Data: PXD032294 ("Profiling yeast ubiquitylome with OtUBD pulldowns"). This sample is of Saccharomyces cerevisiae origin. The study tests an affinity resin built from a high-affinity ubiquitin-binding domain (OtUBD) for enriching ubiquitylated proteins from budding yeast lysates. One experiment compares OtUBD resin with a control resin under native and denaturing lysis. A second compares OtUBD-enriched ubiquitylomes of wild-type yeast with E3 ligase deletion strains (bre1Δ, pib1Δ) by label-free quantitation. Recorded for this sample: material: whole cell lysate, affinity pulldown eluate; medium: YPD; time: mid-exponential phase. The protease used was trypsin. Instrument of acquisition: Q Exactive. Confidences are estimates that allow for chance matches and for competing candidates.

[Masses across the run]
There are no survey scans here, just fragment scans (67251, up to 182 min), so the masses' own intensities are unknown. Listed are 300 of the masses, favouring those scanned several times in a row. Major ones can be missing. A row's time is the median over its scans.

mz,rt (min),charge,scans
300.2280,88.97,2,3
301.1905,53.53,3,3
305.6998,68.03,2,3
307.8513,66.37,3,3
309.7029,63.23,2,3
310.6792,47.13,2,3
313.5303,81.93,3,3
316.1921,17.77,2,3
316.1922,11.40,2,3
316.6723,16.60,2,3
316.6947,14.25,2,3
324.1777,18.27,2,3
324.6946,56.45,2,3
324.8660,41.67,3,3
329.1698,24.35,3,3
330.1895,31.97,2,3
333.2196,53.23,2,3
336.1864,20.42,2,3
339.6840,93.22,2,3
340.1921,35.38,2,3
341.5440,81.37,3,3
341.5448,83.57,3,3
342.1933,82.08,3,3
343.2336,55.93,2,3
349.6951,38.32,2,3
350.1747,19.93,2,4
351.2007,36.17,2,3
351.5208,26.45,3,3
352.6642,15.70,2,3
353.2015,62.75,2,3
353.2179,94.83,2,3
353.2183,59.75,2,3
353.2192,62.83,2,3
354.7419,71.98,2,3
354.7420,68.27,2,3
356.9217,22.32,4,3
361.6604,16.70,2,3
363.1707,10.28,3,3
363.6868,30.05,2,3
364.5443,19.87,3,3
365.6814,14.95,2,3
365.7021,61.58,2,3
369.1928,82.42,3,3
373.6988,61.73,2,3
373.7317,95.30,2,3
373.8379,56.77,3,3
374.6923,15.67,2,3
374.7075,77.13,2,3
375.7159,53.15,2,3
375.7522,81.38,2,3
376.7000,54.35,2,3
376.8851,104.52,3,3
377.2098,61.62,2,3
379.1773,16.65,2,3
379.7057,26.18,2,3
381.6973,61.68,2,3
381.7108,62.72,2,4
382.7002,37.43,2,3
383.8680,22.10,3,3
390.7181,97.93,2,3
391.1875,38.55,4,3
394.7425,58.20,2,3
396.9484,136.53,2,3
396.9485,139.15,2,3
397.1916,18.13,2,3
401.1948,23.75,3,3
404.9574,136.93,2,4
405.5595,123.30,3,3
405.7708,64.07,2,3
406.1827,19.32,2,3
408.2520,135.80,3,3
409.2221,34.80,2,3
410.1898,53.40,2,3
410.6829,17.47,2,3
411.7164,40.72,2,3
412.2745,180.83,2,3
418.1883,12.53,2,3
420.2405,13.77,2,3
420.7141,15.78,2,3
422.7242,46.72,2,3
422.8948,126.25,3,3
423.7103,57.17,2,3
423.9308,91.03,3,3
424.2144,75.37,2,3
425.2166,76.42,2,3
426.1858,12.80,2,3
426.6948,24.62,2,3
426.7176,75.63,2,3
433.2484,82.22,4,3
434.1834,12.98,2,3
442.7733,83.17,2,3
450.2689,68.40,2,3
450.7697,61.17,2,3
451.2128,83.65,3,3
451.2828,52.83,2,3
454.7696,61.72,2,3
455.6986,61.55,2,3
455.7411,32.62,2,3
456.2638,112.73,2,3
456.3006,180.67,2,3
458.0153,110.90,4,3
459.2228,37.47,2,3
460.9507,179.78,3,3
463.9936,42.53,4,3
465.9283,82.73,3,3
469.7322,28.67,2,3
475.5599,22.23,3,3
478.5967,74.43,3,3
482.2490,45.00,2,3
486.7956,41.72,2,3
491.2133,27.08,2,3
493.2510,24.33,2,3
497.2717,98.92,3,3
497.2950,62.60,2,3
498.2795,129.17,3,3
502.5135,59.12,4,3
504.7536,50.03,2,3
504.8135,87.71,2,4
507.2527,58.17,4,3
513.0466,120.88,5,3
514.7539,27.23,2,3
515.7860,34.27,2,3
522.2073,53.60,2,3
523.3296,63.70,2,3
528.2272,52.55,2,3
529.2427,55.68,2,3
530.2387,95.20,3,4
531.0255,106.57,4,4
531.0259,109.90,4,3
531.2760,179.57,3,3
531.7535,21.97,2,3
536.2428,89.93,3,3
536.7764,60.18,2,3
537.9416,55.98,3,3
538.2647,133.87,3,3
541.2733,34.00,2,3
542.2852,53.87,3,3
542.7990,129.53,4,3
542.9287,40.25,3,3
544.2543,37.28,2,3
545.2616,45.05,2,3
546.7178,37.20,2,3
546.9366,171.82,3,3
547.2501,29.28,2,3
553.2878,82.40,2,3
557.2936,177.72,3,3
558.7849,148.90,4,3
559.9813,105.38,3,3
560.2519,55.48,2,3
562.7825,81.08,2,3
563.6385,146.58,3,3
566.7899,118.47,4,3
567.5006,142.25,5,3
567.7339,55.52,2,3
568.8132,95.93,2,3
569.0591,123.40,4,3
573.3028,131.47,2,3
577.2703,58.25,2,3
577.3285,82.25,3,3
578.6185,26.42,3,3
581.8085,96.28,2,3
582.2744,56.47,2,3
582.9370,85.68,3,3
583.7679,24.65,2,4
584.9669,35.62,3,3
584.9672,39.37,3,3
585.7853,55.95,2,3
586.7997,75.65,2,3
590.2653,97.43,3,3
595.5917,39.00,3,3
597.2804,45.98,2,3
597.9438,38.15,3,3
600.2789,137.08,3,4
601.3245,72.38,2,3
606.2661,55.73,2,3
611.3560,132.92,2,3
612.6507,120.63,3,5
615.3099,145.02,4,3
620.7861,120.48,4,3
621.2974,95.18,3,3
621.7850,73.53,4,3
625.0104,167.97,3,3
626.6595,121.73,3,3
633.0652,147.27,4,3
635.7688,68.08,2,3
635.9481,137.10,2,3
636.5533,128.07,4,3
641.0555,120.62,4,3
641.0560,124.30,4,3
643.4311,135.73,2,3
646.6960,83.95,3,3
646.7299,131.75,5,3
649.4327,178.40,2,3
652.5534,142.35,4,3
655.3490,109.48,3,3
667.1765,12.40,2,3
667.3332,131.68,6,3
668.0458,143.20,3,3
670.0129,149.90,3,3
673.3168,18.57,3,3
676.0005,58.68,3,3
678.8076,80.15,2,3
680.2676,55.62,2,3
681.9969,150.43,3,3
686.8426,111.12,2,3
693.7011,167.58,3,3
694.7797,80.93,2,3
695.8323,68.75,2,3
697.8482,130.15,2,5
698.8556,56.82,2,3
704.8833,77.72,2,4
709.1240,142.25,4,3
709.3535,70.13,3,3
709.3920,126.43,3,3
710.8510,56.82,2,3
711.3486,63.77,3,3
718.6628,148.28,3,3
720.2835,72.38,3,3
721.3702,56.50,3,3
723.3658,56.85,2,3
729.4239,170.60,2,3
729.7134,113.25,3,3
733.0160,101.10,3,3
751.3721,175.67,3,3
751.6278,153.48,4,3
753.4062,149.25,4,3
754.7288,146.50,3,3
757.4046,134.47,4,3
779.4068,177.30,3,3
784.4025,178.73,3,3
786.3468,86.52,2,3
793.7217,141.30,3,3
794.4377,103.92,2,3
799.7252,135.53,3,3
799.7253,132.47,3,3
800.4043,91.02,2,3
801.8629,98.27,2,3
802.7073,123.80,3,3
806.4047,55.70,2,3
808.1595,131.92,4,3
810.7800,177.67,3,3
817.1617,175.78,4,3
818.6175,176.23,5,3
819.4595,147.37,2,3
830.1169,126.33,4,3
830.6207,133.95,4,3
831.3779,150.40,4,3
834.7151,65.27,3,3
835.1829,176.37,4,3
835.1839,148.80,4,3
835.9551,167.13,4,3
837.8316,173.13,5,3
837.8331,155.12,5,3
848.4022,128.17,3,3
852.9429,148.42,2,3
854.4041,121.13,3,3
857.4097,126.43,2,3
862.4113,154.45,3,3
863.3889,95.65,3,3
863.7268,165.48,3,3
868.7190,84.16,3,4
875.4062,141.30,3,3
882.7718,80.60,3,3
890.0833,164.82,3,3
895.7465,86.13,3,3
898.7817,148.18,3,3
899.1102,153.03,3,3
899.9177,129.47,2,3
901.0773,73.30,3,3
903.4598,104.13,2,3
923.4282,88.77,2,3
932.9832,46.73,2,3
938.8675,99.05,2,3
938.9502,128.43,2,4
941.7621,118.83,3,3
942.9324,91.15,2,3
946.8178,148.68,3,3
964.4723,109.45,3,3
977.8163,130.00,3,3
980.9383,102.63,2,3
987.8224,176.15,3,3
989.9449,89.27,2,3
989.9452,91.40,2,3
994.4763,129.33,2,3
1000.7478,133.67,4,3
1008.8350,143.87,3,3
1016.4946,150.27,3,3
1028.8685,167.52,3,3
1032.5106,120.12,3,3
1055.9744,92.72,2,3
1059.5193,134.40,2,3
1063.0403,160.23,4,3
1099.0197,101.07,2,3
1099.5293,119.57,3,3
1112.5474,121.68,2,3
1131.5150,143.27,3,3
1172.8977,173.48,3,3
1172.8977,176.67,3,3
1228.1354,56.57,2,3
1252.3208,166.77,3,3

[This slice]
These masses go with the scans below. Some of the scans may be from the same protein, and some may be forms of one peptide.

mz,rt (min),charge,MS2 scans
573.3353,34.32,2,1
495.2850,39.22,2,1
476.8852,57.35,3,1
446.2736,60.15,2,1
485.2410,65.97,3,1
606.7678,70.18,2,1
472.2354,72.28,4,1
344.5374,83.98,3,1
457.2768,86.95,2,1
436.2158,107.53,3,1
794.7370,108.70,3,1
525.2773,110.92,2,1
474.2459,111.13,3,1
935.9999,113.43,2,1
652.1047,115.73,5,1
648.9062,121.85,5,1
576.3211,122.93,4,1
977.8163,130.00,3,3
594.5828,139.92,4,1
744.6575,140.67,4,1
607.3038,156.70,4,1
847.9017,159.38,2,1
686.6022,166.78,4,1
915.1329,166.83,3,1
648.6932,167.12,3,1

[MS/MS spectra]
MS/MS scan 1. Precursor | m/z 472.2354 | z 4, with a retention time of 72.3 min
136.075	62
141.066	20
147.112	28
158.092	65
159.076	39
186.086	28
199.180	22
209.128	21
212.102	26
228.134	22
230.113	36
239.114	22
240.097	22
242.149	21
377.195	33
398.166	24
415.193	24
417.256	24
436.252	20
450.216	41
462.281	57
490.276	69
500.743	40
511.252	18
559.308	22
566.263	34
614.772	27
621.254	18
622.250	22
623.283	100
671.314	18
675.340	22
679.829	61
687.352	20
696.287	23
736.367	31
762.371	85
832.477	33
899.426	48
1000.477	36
Leading candidate: NATGALLNMTHSEENRK
How sure: 0.99
Not ruled out: none
Assignments: y(1) +K (147.112), y(3) +NR (417.256), y(5) +EE (675.340), y(6) +S (762.371), y(7) +H (899.426), y(7)++ (450.216), y(8) +T (1000.477), y(8)++ (500.743), y(9)++ +M (566.263), y(10)++ +N (623.283), y(11)++ +L (679.829), y(12)++ +L (736.367), b(2) +NA (186.086), b(5) +TGA (415.193), y(10)-NH3++ (614.772), y(11)-NH3++ (671.314), b(5)-NH3 (398.166), b(6)-NH3 (511.252), a(2) (158.092), int(TG-H2O) (141.066), int(TG) (159.076), int(ATG-H2O) (212.102), int(LN) (228.134), int(ATG) (230.113), int(TH) (239.114), int(GAL) (242.149)

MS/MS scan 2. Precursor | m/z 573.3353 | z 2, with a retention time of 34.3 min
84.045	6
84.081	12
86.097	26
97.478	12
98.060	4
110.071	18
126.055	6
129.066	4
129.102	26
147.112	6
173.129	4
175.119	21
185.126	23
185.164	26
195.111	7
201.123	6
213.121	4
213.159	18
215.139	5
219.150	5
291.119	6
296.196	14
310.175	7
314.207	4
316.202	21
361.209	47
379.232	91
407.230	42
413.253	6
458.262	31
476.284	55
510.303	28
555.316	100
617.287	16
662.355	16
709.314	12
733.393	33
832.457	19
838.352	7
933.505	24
Leading candidate: VLTVASQSGKR
How sure: 0.99
Not ruled out: none
Assignments: y(1) +R (175.119), y(6) (662.355), y(7) +A (733.393), y(8) +V (832.457), y(9) +T (933.505), b(2) +VL (213.159), b(3) +T (314.207), b(3)-H2O (296.196), a(2) (185.164), Q-NH3 immonium (84.045), K-NH3 immonium (84.081), L/I immonium (86.097)

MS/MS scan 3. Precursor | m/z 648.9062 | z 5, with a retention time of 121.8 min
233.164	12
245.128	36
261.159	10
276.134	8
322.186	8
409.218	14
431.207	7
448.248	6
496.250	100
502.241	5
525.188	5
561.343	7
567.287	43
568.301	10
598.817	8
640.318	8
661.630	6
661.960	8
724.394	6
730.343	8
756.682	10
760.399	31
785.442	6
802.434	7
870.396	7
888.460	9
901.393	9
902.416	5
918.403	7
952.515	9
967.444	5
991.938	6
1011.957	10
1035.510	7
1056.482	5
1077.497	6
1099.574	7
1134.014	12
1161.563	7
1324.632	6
Leading candidate: IMPFWAGAEHHDLHHHYFIGNYASSFR
How sure: 0.90
Not ruled out: none
Assignments: y(2) +FR (322.186), y(3) +S (409.218), y(4) +S (496.250), y(5) +A (567.287), y(6) +Y (730.343), y(10) (1161.563), y(11) +Y (1324.632), b(2) +IM (245.128), int(FI-CO) (233.164), int(FI) (261.159), int(PFW) (431.207), int(PFWA) (502.241)

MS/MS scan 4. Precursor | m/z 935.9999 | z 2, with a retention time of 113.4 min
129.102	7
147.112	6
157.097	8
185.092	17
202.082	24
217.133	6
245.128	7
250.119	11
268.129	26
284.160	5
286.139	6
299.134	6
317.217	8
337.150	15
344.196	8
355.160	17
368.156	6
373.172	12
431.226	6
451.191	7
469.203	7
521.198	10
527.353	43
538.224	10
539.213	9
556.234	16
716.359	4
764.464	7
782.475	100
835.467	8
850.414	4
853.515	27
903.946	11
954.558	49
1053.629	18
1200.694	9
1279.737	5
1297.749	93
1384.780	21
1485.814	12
Leading candidate: SNPSTSPFVTAPGTPIGIK
How sure: 0.99
Not ruled out: none
Assignments: y(1) +K (147.112), y(3) +GI (317.217), y(5) +PI (527.353), y(8) +PGT (782.475), y(9) +A (853.515), y(10) +T (954.558), y(11) +V (1053.629), y(12) +F (1200.694), y(13) +P (1297.749), y(14) +S (1384.780), y(15) +T (1485.814), b(2) +SN (202.082), b(3) +P (299.134), y(1)-H2O (129.102), y(8)-H2O (764.464), y(13)-H2O (1279.737), b(4)-H2O (368.156), b(5)-H2O (469.203), b(6)-H2O (556.234), int(PS-CO) (157.097), int(PS) (185.092), int(PF-CO) (217.133), int(PF) (245.128), int(PST-H2O) (268.129), int(PST) (286.139), int(PFV) (344.196), int(PSTS) (373.172), int(SPFV) (431.226)

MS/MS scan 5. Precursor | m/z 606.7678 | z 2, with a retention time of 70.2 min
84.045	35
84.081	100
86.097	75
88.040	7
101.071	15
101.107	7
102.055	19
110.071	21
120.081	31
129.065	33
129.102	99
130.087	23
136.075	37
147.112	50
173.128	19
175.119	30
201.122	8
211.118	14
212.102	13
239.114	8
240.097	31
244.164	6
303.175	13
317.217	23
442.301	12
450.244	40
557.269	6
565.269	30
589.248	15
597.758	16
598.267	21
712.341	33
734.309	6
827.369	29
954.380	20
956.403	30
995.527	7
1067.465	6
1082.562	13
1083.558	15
Leading candidate: QQEDFDFQR
How sure: 0.99
Not ruled out: none
Assignments: y(1) +R (175.119), y(2) +Q (303.175), y(3) +F (450.244), y(4) +D (565.269), y(5) +F (712.341), y(6) +D (827.369), y(7) +E (956.403), b(2)-H2O (239.114), b(2)-NH3 (240.097), a(1) (101.071), prec-H2O++ (597.758), E-H2O immonium (84.045), D immonium (88.040), E immonium (102.055), F immonium (120.081)

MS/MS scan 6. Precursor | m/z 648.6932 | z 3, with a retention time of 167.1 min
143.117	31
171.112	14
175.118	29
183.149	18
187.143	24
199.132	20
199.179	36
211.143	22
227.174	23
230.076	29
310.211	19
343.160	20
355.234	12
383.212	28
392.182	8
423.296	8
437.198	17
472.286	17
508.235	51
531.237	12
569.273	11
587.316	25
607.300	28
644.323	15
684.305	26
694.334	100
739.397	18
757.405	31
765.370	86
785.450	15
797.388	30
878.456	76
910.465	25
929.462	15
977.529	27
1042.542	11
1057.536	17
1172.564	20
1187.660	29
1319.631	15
Leading candidate: LIQSDSIPLVLASVAC[Methylthio]IR
How sure: 0.99
Not ruled out: none
Assignments: y(1) +R (175.118), y(3) +C[Methylthio]I (437.198), y(4) +A (508.235), y(5) +V (607.300), y(6) +S (694.334), y(7) +A (765.370), y(8) +L (878.456), y(9) +V (977.529), y(11) +PL (1187.660), b(2) +LI (227.174), b(3) +Q (355.234), b(6) +SDS (644.323), b(7) +I (757.405), b(7)-H2O (739.397), a(2) (199.179), int(VA-CO) (143.117), int(VA) (171.112), int(IP-CO) (183.149), int(IP) (211.143), int(PLV) (310.211), int(IPLV) (423.296)
Probable second peptide in the scan: TLLDYVSILDNLDLSPR/3 at m/z 649.69, with y(4) (472.286), y(5) (587.316), y(8) (929.462), y(9) (1042.542)

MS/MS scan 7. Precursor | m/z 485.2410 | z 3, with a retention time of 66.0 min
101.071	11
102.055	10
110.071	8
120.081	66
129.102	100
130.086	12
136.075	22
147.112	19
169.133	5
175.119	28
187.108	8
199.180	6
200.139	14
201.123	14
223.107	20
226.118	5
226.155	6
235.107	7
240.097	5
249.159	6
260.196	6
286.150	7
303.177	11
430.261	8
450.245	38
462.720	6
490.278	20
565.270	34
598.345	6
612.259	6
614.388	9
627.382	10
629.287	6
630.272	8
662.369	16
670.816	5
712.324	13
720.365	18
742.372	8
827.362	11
Relative to scan 5, this peptide measures about 241.18 Da heavier. Shared peaks include scan 5's y(1), y(2), y(3), y(4) and y(6).
Leading candidate: IKQQEDFDFQR
How sure: 0.99
Not ruled out: none
Assignments: y(1) +R (175.119), y(2) +Q (303.177), y(3) +F (450.245), y(4) +D (565.270), y(6) +DF (827.362), y(10)++ (670.816), b(6) (742.372), y(2)-NH3 (286.150), Q immonium (101.071), E immonium (102.055), F immonium (120.081)

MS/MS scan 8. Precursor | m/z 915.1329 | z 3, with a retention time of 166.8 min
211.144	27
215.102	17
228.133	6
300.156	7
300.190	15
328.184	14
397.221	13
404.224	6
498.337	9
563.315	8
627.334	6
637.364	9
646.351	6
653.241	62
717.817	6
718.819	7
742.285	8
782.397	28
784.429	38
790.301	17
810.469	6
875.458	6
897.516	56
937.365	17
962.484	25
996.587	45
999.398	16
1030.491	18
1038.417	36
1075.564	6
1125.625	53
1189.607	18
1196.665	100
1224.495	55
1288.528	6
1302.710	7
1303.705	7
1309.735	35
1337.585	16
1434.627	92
Leading candidate: SVLLSHFLVEAIPIWTFHPMC[Methylthio]EK
How sure: 0.99
Not ruled out: none
Assignments: y(5) (653.241), y(6) +H (790.301), y(7) +F (937.365), y(8) +T (1038.417), y(9) +W (1224.495), y(10) +I (1337.585), y(11) +P (1434.627), y(11)++ (717.817), b(3) +SVL (300.190), b(6) +LSH (637.364), b(7) +F (784.429), b(8) +L (897.516), b(9) +V (996.587), b(10) +E (1125.625), b(10)++ (563.315), b(11) +A (1196.665), b(12) +I (1309.735), int(IP) (211.144), int(VEA) (300.156), int(PIW) (397.221), int(PIWTFH) (782.397)

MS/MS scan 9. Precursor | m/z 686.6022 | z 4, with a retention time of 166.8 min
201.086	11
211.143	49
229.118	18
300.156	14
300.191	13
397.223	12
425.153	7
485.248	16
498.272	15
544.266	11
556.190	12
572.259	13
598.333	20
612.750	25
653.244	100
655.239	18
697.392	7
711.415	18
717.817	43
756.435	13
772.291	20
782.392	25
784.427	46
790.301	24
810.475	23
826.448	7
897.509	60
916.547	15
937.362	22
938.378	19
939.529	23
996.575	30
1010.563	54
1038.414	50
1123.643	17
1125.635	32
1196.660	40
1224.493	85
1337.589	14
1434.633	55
Same neutral mass as scan 8, in a different charge state and at about the same time. The peaks in common include that scan's y(5), y(6), y(7), y(8), y(9), y(10), y(11) and y(11)++.
Leading candidate: SVLLSHFLVEAIPIWTFHPMC[Methylthio]EK
How sure: 0.99
Not ruled out: none
Assignments: y(3) +C[Methylthio]EK (425.153), y(4) +M (556.190), y(5) +P (653.244), y(6) +H (790.301), y(7) +F (937.362), y(8) +T (1038.414), y(9) +W (1224.493), y(9)++ (612.750), y(10) +I (1337.589), y(11) +P (1434.633), y(11)++ (717.817), b(3) +SVL (300.191), b(7) (784.427), b(8) +L (897.509), b(9) +V (996.575), b(10) +E (1125.635), b(11) +A (1196.660), y(6)-H2O (772.291), a(7) (756.435), int(EA) (201.086), int(IP) (211.143), int(VE) (229.118), int(VEA) (300.156), int(PIW) (397.223), int(LSHF) (485.248), int(PIWT) (498.272), int(WTFH) (572.259), int(PIWTFH) (782.392)

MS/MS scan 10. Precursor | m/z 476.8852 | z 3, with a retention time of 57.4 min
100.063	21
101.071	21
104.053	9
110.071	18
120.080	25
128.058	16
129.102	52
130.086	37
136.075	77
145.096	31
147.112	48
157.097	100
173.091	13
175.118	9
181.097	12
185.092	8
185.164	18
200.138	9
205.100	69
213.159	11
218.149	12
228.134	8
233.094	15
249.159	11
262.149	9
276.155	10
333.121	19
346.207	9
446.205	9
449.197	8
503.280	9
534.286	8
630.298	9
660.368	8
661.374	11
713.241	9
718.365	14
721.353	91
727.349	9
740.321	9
Leading candidate: not identified

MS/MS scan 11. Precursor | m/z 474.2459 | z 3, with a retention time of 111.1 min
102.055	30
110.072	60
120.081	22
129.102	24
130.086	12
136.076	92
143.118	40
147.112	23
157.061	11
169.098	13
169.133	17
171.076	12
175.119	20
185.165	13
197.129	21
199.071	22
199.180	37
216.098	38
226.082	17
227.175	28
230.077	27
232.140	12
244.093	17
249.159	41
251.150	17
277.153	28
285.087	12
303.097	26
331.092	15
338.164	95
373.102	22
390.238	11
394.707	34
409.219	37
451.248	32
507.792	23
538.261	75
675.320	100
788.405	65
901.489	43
Leading candidate: NEYILLHEFSR
How sure: 0.99
Not ruled out: none
Assignments: y(1) +R (175.119), y(3) +FS (409.219), y(4) +E (538.261), y(5) +H (675.320), y(5)++ (338.164), y(6) +L (788.405), y(6)++ (394.707), y(7) +L (901.489), y(7)++ (451.248), y(8)++ +I (507.792), b(2) +NE (244.093), b(2)-H2O (226.082), a(2) (216.098), int(IL-CO) (199.180), int(IL) (227.175), int(YI-CO) (249.159), int(LH) (251.150), int(YI) (277.153), int(YIL) (390.238), E immonium (102.055), H immonium (110.072), F immonium (120.081), Y immonium (136.076)

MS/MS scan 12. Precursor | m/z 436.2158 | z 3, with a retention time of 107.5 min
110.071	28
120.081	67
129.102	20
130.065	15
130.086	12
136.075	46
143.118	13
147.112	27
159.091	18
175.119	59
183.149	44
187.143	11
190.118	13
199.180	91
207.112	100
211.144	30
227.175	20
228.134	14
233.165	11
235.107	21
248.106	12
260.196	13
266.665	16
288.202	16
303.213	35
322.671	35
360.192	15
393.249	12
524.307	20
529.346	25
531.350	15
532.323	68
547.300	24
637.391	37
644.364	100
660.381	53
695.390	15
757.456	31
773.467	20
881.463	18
Leading candidate: NSSHWYPFLR
How sure: 0.99
Not ruled out: none
Assignments: y(1) +R (175.119), y(2) +L (288.202), y(4) +PF (532.323), y(4)++ (266.665), y(5) +Y (695.390), y(6) +W (881.463), H immonium (110.071), F immonium (120.081), Y immonium (136.075), W immonium (159.091)

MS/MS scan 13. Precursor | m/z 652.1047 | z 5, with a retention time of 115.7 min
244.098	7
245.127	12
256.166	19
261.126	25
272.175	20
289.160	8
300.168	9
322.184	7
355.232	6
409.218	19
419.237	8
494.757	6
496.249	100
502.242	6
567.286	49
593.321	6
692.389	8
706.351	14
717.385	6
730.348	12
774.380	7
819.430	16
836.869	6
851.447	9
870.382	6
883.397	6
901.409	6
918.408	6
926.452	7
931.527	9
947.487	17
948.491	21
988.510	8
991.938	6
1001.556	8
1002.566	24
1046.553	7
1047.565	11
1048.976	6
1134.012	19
Relative to scan 3, this peptide measures about 15.99 Da heavier. The peaks in common include scan 3's y(2), y(3), y(4), y(5) and y(6). Shifted by that mass: that scan's b(2) to 261.126.
Leading candidate: IM[Oxidation]PFWAGAEHHDLHHHYFIGNYASSFR
How sure: 0.90
Not ruled out: none
Assignments: y(2) +FR (322.184), y(3) +S (409.218), y(4) +S (496.249), y(5) +A (567.286), y(6) +Y (730.348), y(8) +GN (901.409), b(2) +IM[Oxidation] (261.126), y(8)-H2O (883.397), int(PF) (245.127), int(PFWA) (502.242)

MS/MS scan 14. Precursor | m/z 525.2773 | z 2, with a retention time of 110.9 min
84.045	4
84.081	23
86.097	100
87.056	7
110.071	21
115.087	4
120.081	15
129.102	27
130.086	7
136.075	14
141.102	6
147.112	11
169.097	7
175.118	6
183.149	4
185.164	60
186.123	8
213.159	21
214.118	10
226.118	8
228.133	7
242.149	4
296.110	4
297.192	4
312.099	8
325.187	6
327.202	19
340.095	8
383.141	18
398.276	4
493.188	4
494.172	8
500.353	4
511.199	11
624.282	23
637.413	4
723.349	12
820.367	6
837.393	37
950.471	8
Leading candidate: VLNVLQSC[Methylthio]K
How sure: 0.99
Not ruled out: none
Assignments: y(1) +K (147.112), y(2) +C[Methylthio] (296.110), y(3) +S (383.141), y(4) +Q (511.199), y(5) +L (624.282), y(6) +V (723.349), y(7) +N (837.393), y(8) +L (950.471), b(2) +VL (213.159), b(3) +N (327.202), y(1)-H2O (129.102), y(1)-NH3 (130.086), y(4)-H2O (493.188), y(4)-NH3 (494.172), y(7)-NH3 (820.367), a(2) (185.164), int(NV-CO) (186.123), int(NV) (214.118), int(LN) (228.133), int(LQ) (242.149), Q-NH3 immonium (84.045), K-NH3 immonium (84.081), L/I immonium (86.097), N immonium (87.056)

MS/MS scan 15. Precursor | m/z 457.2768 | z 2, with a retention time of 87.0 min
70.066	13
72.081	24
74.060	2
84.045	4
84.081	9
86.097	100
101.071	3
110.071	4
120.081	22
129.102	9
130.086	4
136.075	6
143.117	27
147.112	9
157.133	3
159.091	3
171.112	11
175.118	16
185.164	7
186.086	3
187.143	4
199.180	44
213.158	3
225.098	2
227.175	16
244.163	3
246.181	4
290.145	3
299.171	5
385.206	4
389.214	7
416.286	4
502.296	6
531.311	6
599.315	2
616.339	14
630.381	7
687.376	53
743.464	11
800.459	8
Leading candidate: LLANLVDR
How sure: 0.99
Not ruled out: none
Assignments: y(1) +R (175.118), y(2) +D (290.145), y(3) +V (389.214), y(4) +L (502.296), y(5) +N (616.339), y(6) +A (687.376), y(7) +L (800.459), b(2) +LL (227.175), y(5)-NH3 (599.315), a(2) (199.180), int(LV-CO) (185.164), int(AN) (186.086), int(LV) (213.158), int(LAN) (299.171), V immonium (72.081), L/I immonium (86.097)
Probable second peptide in the scan: AVLVDGIVK/2 at m/z 457.29, with y(1) (147.112), b(2) (171.112), y(2) (246.181), y(4) (416.286), y(5) (531.311), y(6) (630.381), y(7) (743.464)

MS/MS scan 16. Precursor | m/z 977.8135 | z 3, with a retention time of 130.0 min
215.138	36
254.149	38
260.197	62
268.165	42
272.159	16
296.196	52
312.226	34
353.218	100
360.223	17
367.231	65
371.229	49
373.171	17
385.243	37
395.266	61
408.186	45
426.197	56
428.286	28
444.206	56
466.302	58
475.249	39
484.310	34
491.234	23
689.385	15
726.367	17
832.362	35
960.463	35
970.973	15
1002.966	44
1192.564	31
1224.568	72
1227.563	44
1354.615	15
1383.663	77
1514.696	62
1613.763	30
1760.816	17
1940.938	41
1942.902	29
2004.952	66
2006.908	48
Leading candidate: no confident match

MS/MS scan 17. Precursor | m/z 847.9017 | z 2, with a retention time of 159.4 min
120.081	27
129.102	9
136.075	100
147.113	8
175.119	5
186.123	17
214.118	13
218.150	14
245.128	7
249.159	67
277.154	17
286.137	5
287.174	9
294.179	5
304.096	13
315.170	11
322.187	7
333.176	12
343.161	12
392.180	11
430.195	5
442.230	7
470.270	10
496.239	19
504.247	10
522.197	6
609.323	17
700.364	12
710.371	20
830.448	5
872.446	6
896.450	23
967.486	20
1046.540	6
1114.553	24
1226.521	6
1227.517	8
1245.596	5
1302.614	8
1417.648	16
Leading candidate: no confident match

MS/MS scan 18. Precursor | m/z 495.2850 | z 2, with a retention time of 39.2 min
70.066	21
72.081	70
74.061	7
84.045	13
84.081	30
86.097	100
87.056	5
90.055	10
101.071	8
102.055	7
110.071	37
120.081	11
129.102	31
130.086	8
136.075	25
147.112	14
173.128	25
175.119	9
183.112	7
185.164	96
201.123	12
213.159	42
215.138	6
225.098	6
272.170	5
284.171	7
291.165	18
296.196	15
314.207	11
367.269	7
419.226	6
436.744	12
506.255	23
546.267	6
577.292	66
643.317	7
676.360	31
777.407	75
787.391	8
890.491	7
Compared with scan 2, this peptide measures about 156.10 Da lighter. Shared peaks include that scan's b(2) and b(3). Shifted by that mass: that scan's y(6) to 506.255 (y(5) here), y(7) to 577.292 (y(6) here), y(8) to 676.360 (y(7) here), y(9) to 777.407 (y(8) here).
Leading candidate: VLTVASQSGK
How sure: 0.99
Not ruled out: none
Assignments: y(1) +K (147.112), y(3) +SG (291.165), y(4) +Q (419.226), y(5) +S (506.255), y(6) +A (577.292), y(7) +V (676.360), y(8) +T (777.407), y(9) +L (890.491), b(2) +VL (213.159), b(3) +T (314.207), y(1)-H2O (129.102), y(1)-NH3 (130.086), y(9)-H2O++ (436.744), b(3)-H2O (296.196), a(2) (185.164), int(TV-CO) (173.128), int(TV-H2O) (183.112), int(TV) (201.123), int(LT) (215.138), V immonium (72.081), T immonium (74.061), Q-NH3 immonium (84.045), K-NH3 immonium (84.081), L/I immonium (86.097), Q immonium (101.071)

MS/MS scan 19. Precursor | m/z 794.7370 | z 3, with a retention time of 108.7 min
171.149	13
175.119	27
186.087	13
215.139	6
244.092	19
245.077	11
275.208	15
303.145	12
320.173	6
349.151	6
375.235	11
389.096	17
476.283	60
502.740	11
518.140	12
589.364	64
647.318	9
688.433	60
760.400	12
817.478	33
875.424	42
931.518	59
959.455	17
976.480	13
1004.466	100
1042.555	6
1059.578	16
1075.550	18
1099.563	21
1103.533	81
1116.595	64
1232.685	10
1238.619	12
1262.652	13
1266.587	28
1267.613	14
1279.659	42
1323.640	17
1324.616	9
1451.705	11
Leading candidate: YRPETLDEVYGQNEVITTVR
How sure: 0.99
Not ruled out: none
Assignments: y(1) +R (175.119), y(3) +TV (375.235), y(4) +T (476.283), y(5) +I (589.364), y(6) +V (688.433), y(7) +E (817.478), y(8) +N (931.518), y(9) +Q (1059.578), y(10) +G (1116.595), y(11) +Y (1279.659), b(2) +YR (320.173), b(5) +PET (647.318), b(6) +L (760.400), b(7) +D (875.424), b(8) +E (1004.466), b(8)++ (502.740), b(9) +V (1103.533), b(10) +Y (1266.587), b(11) +G (1323.640), y(9)-NH3 (1042.555), y(10)-NH3 (1099.563), y(11)-NH3 (1262.652), b(2)-NH3 (303.145), int(GQ) (186.087), int(TL) (215.139), int(NE) (244.092), int(DE) (245.077), int(YGQ) (349.151)

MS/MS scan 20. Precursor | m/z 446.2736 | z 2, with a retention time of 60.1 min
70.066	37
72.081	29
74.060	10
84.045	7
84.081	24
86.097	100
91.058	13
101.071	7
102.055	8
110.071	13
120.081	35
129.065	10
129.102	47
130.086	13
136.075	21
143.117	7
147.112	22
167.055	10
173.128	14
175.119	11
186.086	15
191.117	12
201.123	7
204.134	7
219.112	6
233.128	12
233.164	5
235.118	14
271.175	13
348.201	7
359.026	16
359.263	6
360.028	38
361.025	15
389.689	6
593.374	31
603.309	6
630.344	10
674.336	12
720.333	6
Leading candidate: AGGLPHLVK
How sure: 0.99
Not ruled out: none
Assignments: y(1) +K (147.112), y(3) +LV (359.263), y(5) +PH (593.374), b(2) +AG (129.065), b(3) +G (186.086), y(1)-H2O (129.102), y(1)-NH3 (130.086), a(2) (101.071), int(PH) (235.118), int(LPH) (348.201), P immonium (70.066), V immonium (72.081), K-NH3 immonium (84.081), L/I immonium (86.097), H immonium (110.071)

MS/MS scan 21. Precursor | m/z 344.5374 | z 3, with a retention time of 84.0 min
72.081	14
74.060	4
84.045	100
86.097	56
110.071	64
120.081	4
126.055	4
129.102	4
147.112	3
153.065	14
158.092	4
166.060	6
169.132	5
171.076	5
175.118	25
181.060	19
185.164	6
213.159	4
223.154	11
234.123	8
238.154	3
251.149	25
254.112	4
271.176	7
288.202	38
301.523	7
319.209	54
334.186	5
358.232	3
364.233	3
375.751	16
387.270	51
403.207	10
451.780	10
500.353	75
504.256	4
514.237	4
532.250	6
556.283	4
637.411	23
Leading candidate: unassigned

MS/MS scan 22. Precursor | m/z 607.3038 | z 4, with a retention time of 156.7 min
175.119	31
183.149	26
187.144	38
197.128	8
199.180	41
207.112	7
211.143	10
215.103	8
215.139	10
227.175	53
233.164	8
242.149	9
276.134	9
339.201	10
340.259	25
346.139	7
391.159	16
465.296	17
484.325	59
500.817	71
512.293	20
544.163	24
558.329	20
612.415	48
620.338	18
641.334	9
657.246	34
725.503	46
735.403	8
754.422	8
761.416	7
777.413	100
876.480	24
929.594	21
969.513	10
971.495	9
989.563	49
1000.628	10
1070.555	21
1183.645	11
Leading candidate: HC[Methylthio]EQLFTPLQLTSQIEHSIR
How sure: 0.99
Not ruled out: none
Assignments: y(1) +R (175.119), y(4) +HSI (512.293), y(5) +E (641.334), y(6) +I (754.422), y(8) +SQ (969.513), y(9) +T (1070.555), y(10) +L (1183.645), y(13)++ +PLQ (761.416), b(4) (544.163), b(5) +L (657.246), y(15)-H2O++ (876.480), int(PLQ) (339.201)

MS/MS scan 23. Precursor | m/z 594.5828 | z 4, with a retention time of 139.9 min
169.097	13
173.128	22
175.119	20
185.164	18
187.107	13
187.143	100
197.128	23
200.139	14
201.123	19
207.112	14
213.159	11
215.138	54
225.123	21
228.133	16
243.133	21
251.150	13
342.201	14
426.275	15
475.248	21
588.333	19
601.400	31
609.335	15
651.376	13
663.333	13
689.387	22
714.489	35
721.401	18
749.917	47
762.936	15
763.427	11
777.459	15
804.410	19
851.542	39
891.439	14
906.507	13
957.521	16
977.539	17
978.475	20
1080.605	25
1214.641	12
Leading candidate: LTVTDAHLVEGM[Oxidation]QLHLVLTLR
How sure: 0.90
Not ruled out: none
Assignments: y(1) +R (175.119), y(5) (601.400), y(6) +L (714.489), y(7) +H (851.542), y(7)++ (426.275), y(13)++ (762.936), b(2) +LT (215.138), b(2)-H2O (197.128), a(2) (187.143), int(LVE) (342.201)

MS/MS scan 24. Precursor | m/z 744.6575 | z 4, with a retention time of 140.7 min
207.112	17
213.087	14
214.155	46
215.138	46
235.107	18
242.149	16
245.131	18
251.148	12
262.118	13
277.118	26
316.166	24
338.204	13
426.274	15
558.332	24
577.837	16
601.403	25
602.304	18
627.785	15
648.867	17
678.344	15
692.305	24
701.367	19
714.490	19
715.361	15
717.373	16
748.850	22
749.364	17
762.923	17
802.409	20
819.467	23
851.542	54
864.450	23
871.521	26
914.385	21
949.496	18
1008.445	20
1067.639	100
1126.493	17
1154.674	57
Leading candidate: QIDDKLTVTDAHLVEGM[Oxidation]QLHLVLTLR isolated at M+1
How sure: 0.90
Not ruled out: none
Assignments: y(5) (601.403), y(6) +L (714.490), y(7) +H (851.542), y(7)++ (426.274), y(11)++ (648.867), y(13)++ +VE (762.923), y(14)++ +L (819.467), y(25)+++ (949.496), b(2) +QI (242.149), b(13)-NH3++ (717.373), a(2) (214.155)

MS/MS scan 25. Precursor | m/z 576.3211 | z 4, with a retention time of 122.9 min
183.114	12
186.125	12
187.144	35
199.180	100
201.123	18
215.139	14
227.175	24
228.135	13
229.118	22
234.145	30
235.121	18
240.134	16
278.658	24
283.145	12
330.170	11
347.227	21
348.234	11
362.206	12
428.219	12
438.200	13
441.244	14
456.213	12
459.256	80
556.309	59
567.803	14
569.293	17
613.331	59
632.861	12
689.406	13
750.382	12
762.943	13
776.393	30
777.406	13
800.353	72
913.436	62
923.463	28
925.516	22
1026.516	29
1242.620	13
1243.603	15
Leading candidate: KFVDEGKLPHLLFYGPPGTGK isolated at M+2
How sure: 0.90
Not ruled out: none
Assignments: y(4) (362.206), y(5) +P (459.256), y(6) +P (556.309), y(6)++ (278.658), y(7) +G (613.331), y(8) +Y (776.393), y(9) +F (923.463), b(11)++ (632.861), y(2)-H2O (186.125), y(5)-H2O (441.244), b(10)-NH3++ (567.803)

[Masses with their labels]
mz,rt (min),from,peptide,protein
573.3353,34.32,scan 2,VLTVASQSGKR,EDC3
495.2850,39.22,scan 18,VLTVASQSGK,EDC3
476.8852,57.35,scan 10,unknown,-
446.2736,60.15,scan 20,AGGLPHLVK,VAC8
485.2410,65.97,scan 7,IKQQEDFDFQR,EDC3
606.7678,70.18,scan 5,QQEDFDFQR,EDC3
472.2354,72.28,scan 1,NATGALLNMTHSEENRK,VAC8
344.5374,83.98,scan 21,unknown,-
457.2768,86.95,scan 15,LLANLVDR,POL1
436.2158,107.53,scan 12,NSSHWYPFLR,RKM3
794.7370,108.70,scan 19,YRPETLDEVYGQNEVITTVR,RFC3
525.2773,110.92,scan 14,VLNVLQSC[Methylthio]K,RFC3
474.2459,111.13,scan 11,NEYILLHEFSR,POL1
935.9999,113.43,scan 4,SNPSTSPFVTAPGTPIGIK,POL1
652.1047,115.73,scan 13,IM[Oxidation]PFWAGAEHHDLHHHYFIGNYASSFR,ERG25
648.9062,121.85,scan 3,IMPFWAGAEHHDLHHHYFIGNYASSFR,ERG25
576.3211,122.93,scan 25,KFVDEGKLPHLLFYGPPGTGK isolated at M+2,RFC3
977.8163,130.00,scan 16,unknown,-
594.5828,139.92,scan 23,LTVTDAHLVEGM[Oxidation]QLHLVLTLR,RUB1
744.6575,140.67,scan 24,QIDDKLTVTDAHLVEGM[Oxidation]QLHLVLTLR isolated at M+1,RUB1
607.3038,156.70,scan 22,HC[Methylthio]EQLFTPLQLTSQIEHSIR,POL1
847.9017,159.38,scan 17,unknown,-
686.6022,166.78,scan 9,SVLLSHFLVEAIPIWTFHPMC[Methylthio]EK,ERG25
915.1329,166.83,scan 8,SVLLSHFLVEAIPIWTFHPMC[Methylthio]EK,ERG25
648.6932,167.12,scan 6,LIQSDSIPLVLASVAC[Methylthio]IR,VAC8

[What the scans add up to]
- Scans 1, 6 and 20: 3 peptides of Vacuolar protein 8 (VAC8, P39968). These scans cover residues 186-202 and 291-317 of its 578 residues.
- Scans 2, 5, 7 and 18: 4 peptides of Enhancer of mRNA-decapping protein 3 (EDC3, P39998). These scans cover residues 59-69 and 99-109 of its 551 residues.
- Scans 3, 8, 9 and 13: 2 peptides of C-4 methylsterol oxidase ERG25 (ERG25, P53045). These scans cover residues 104-126 and 248-274 of its 309 residues.
- Scans 4, 11, 15 and 22: 4 peptides of DNA polymerase alpha catalytic subunit A (POL1, P13382). These scans cover residues 300-318, 797-807, 909-916 and 1316-1335 of its 1468 residues.
- Scans 14, 19 and 25: 3 peptides of Replication factor C subunit 3 (RFC3, P38629). These scans cover residues 19-59 and 208-216 of its 340 residues.
- Scans 23 and 24: 2 peptides of NEDD8-like protein RUB1 (RUB1, Q03919). These scans cover residues 49-74 of its 77 residues.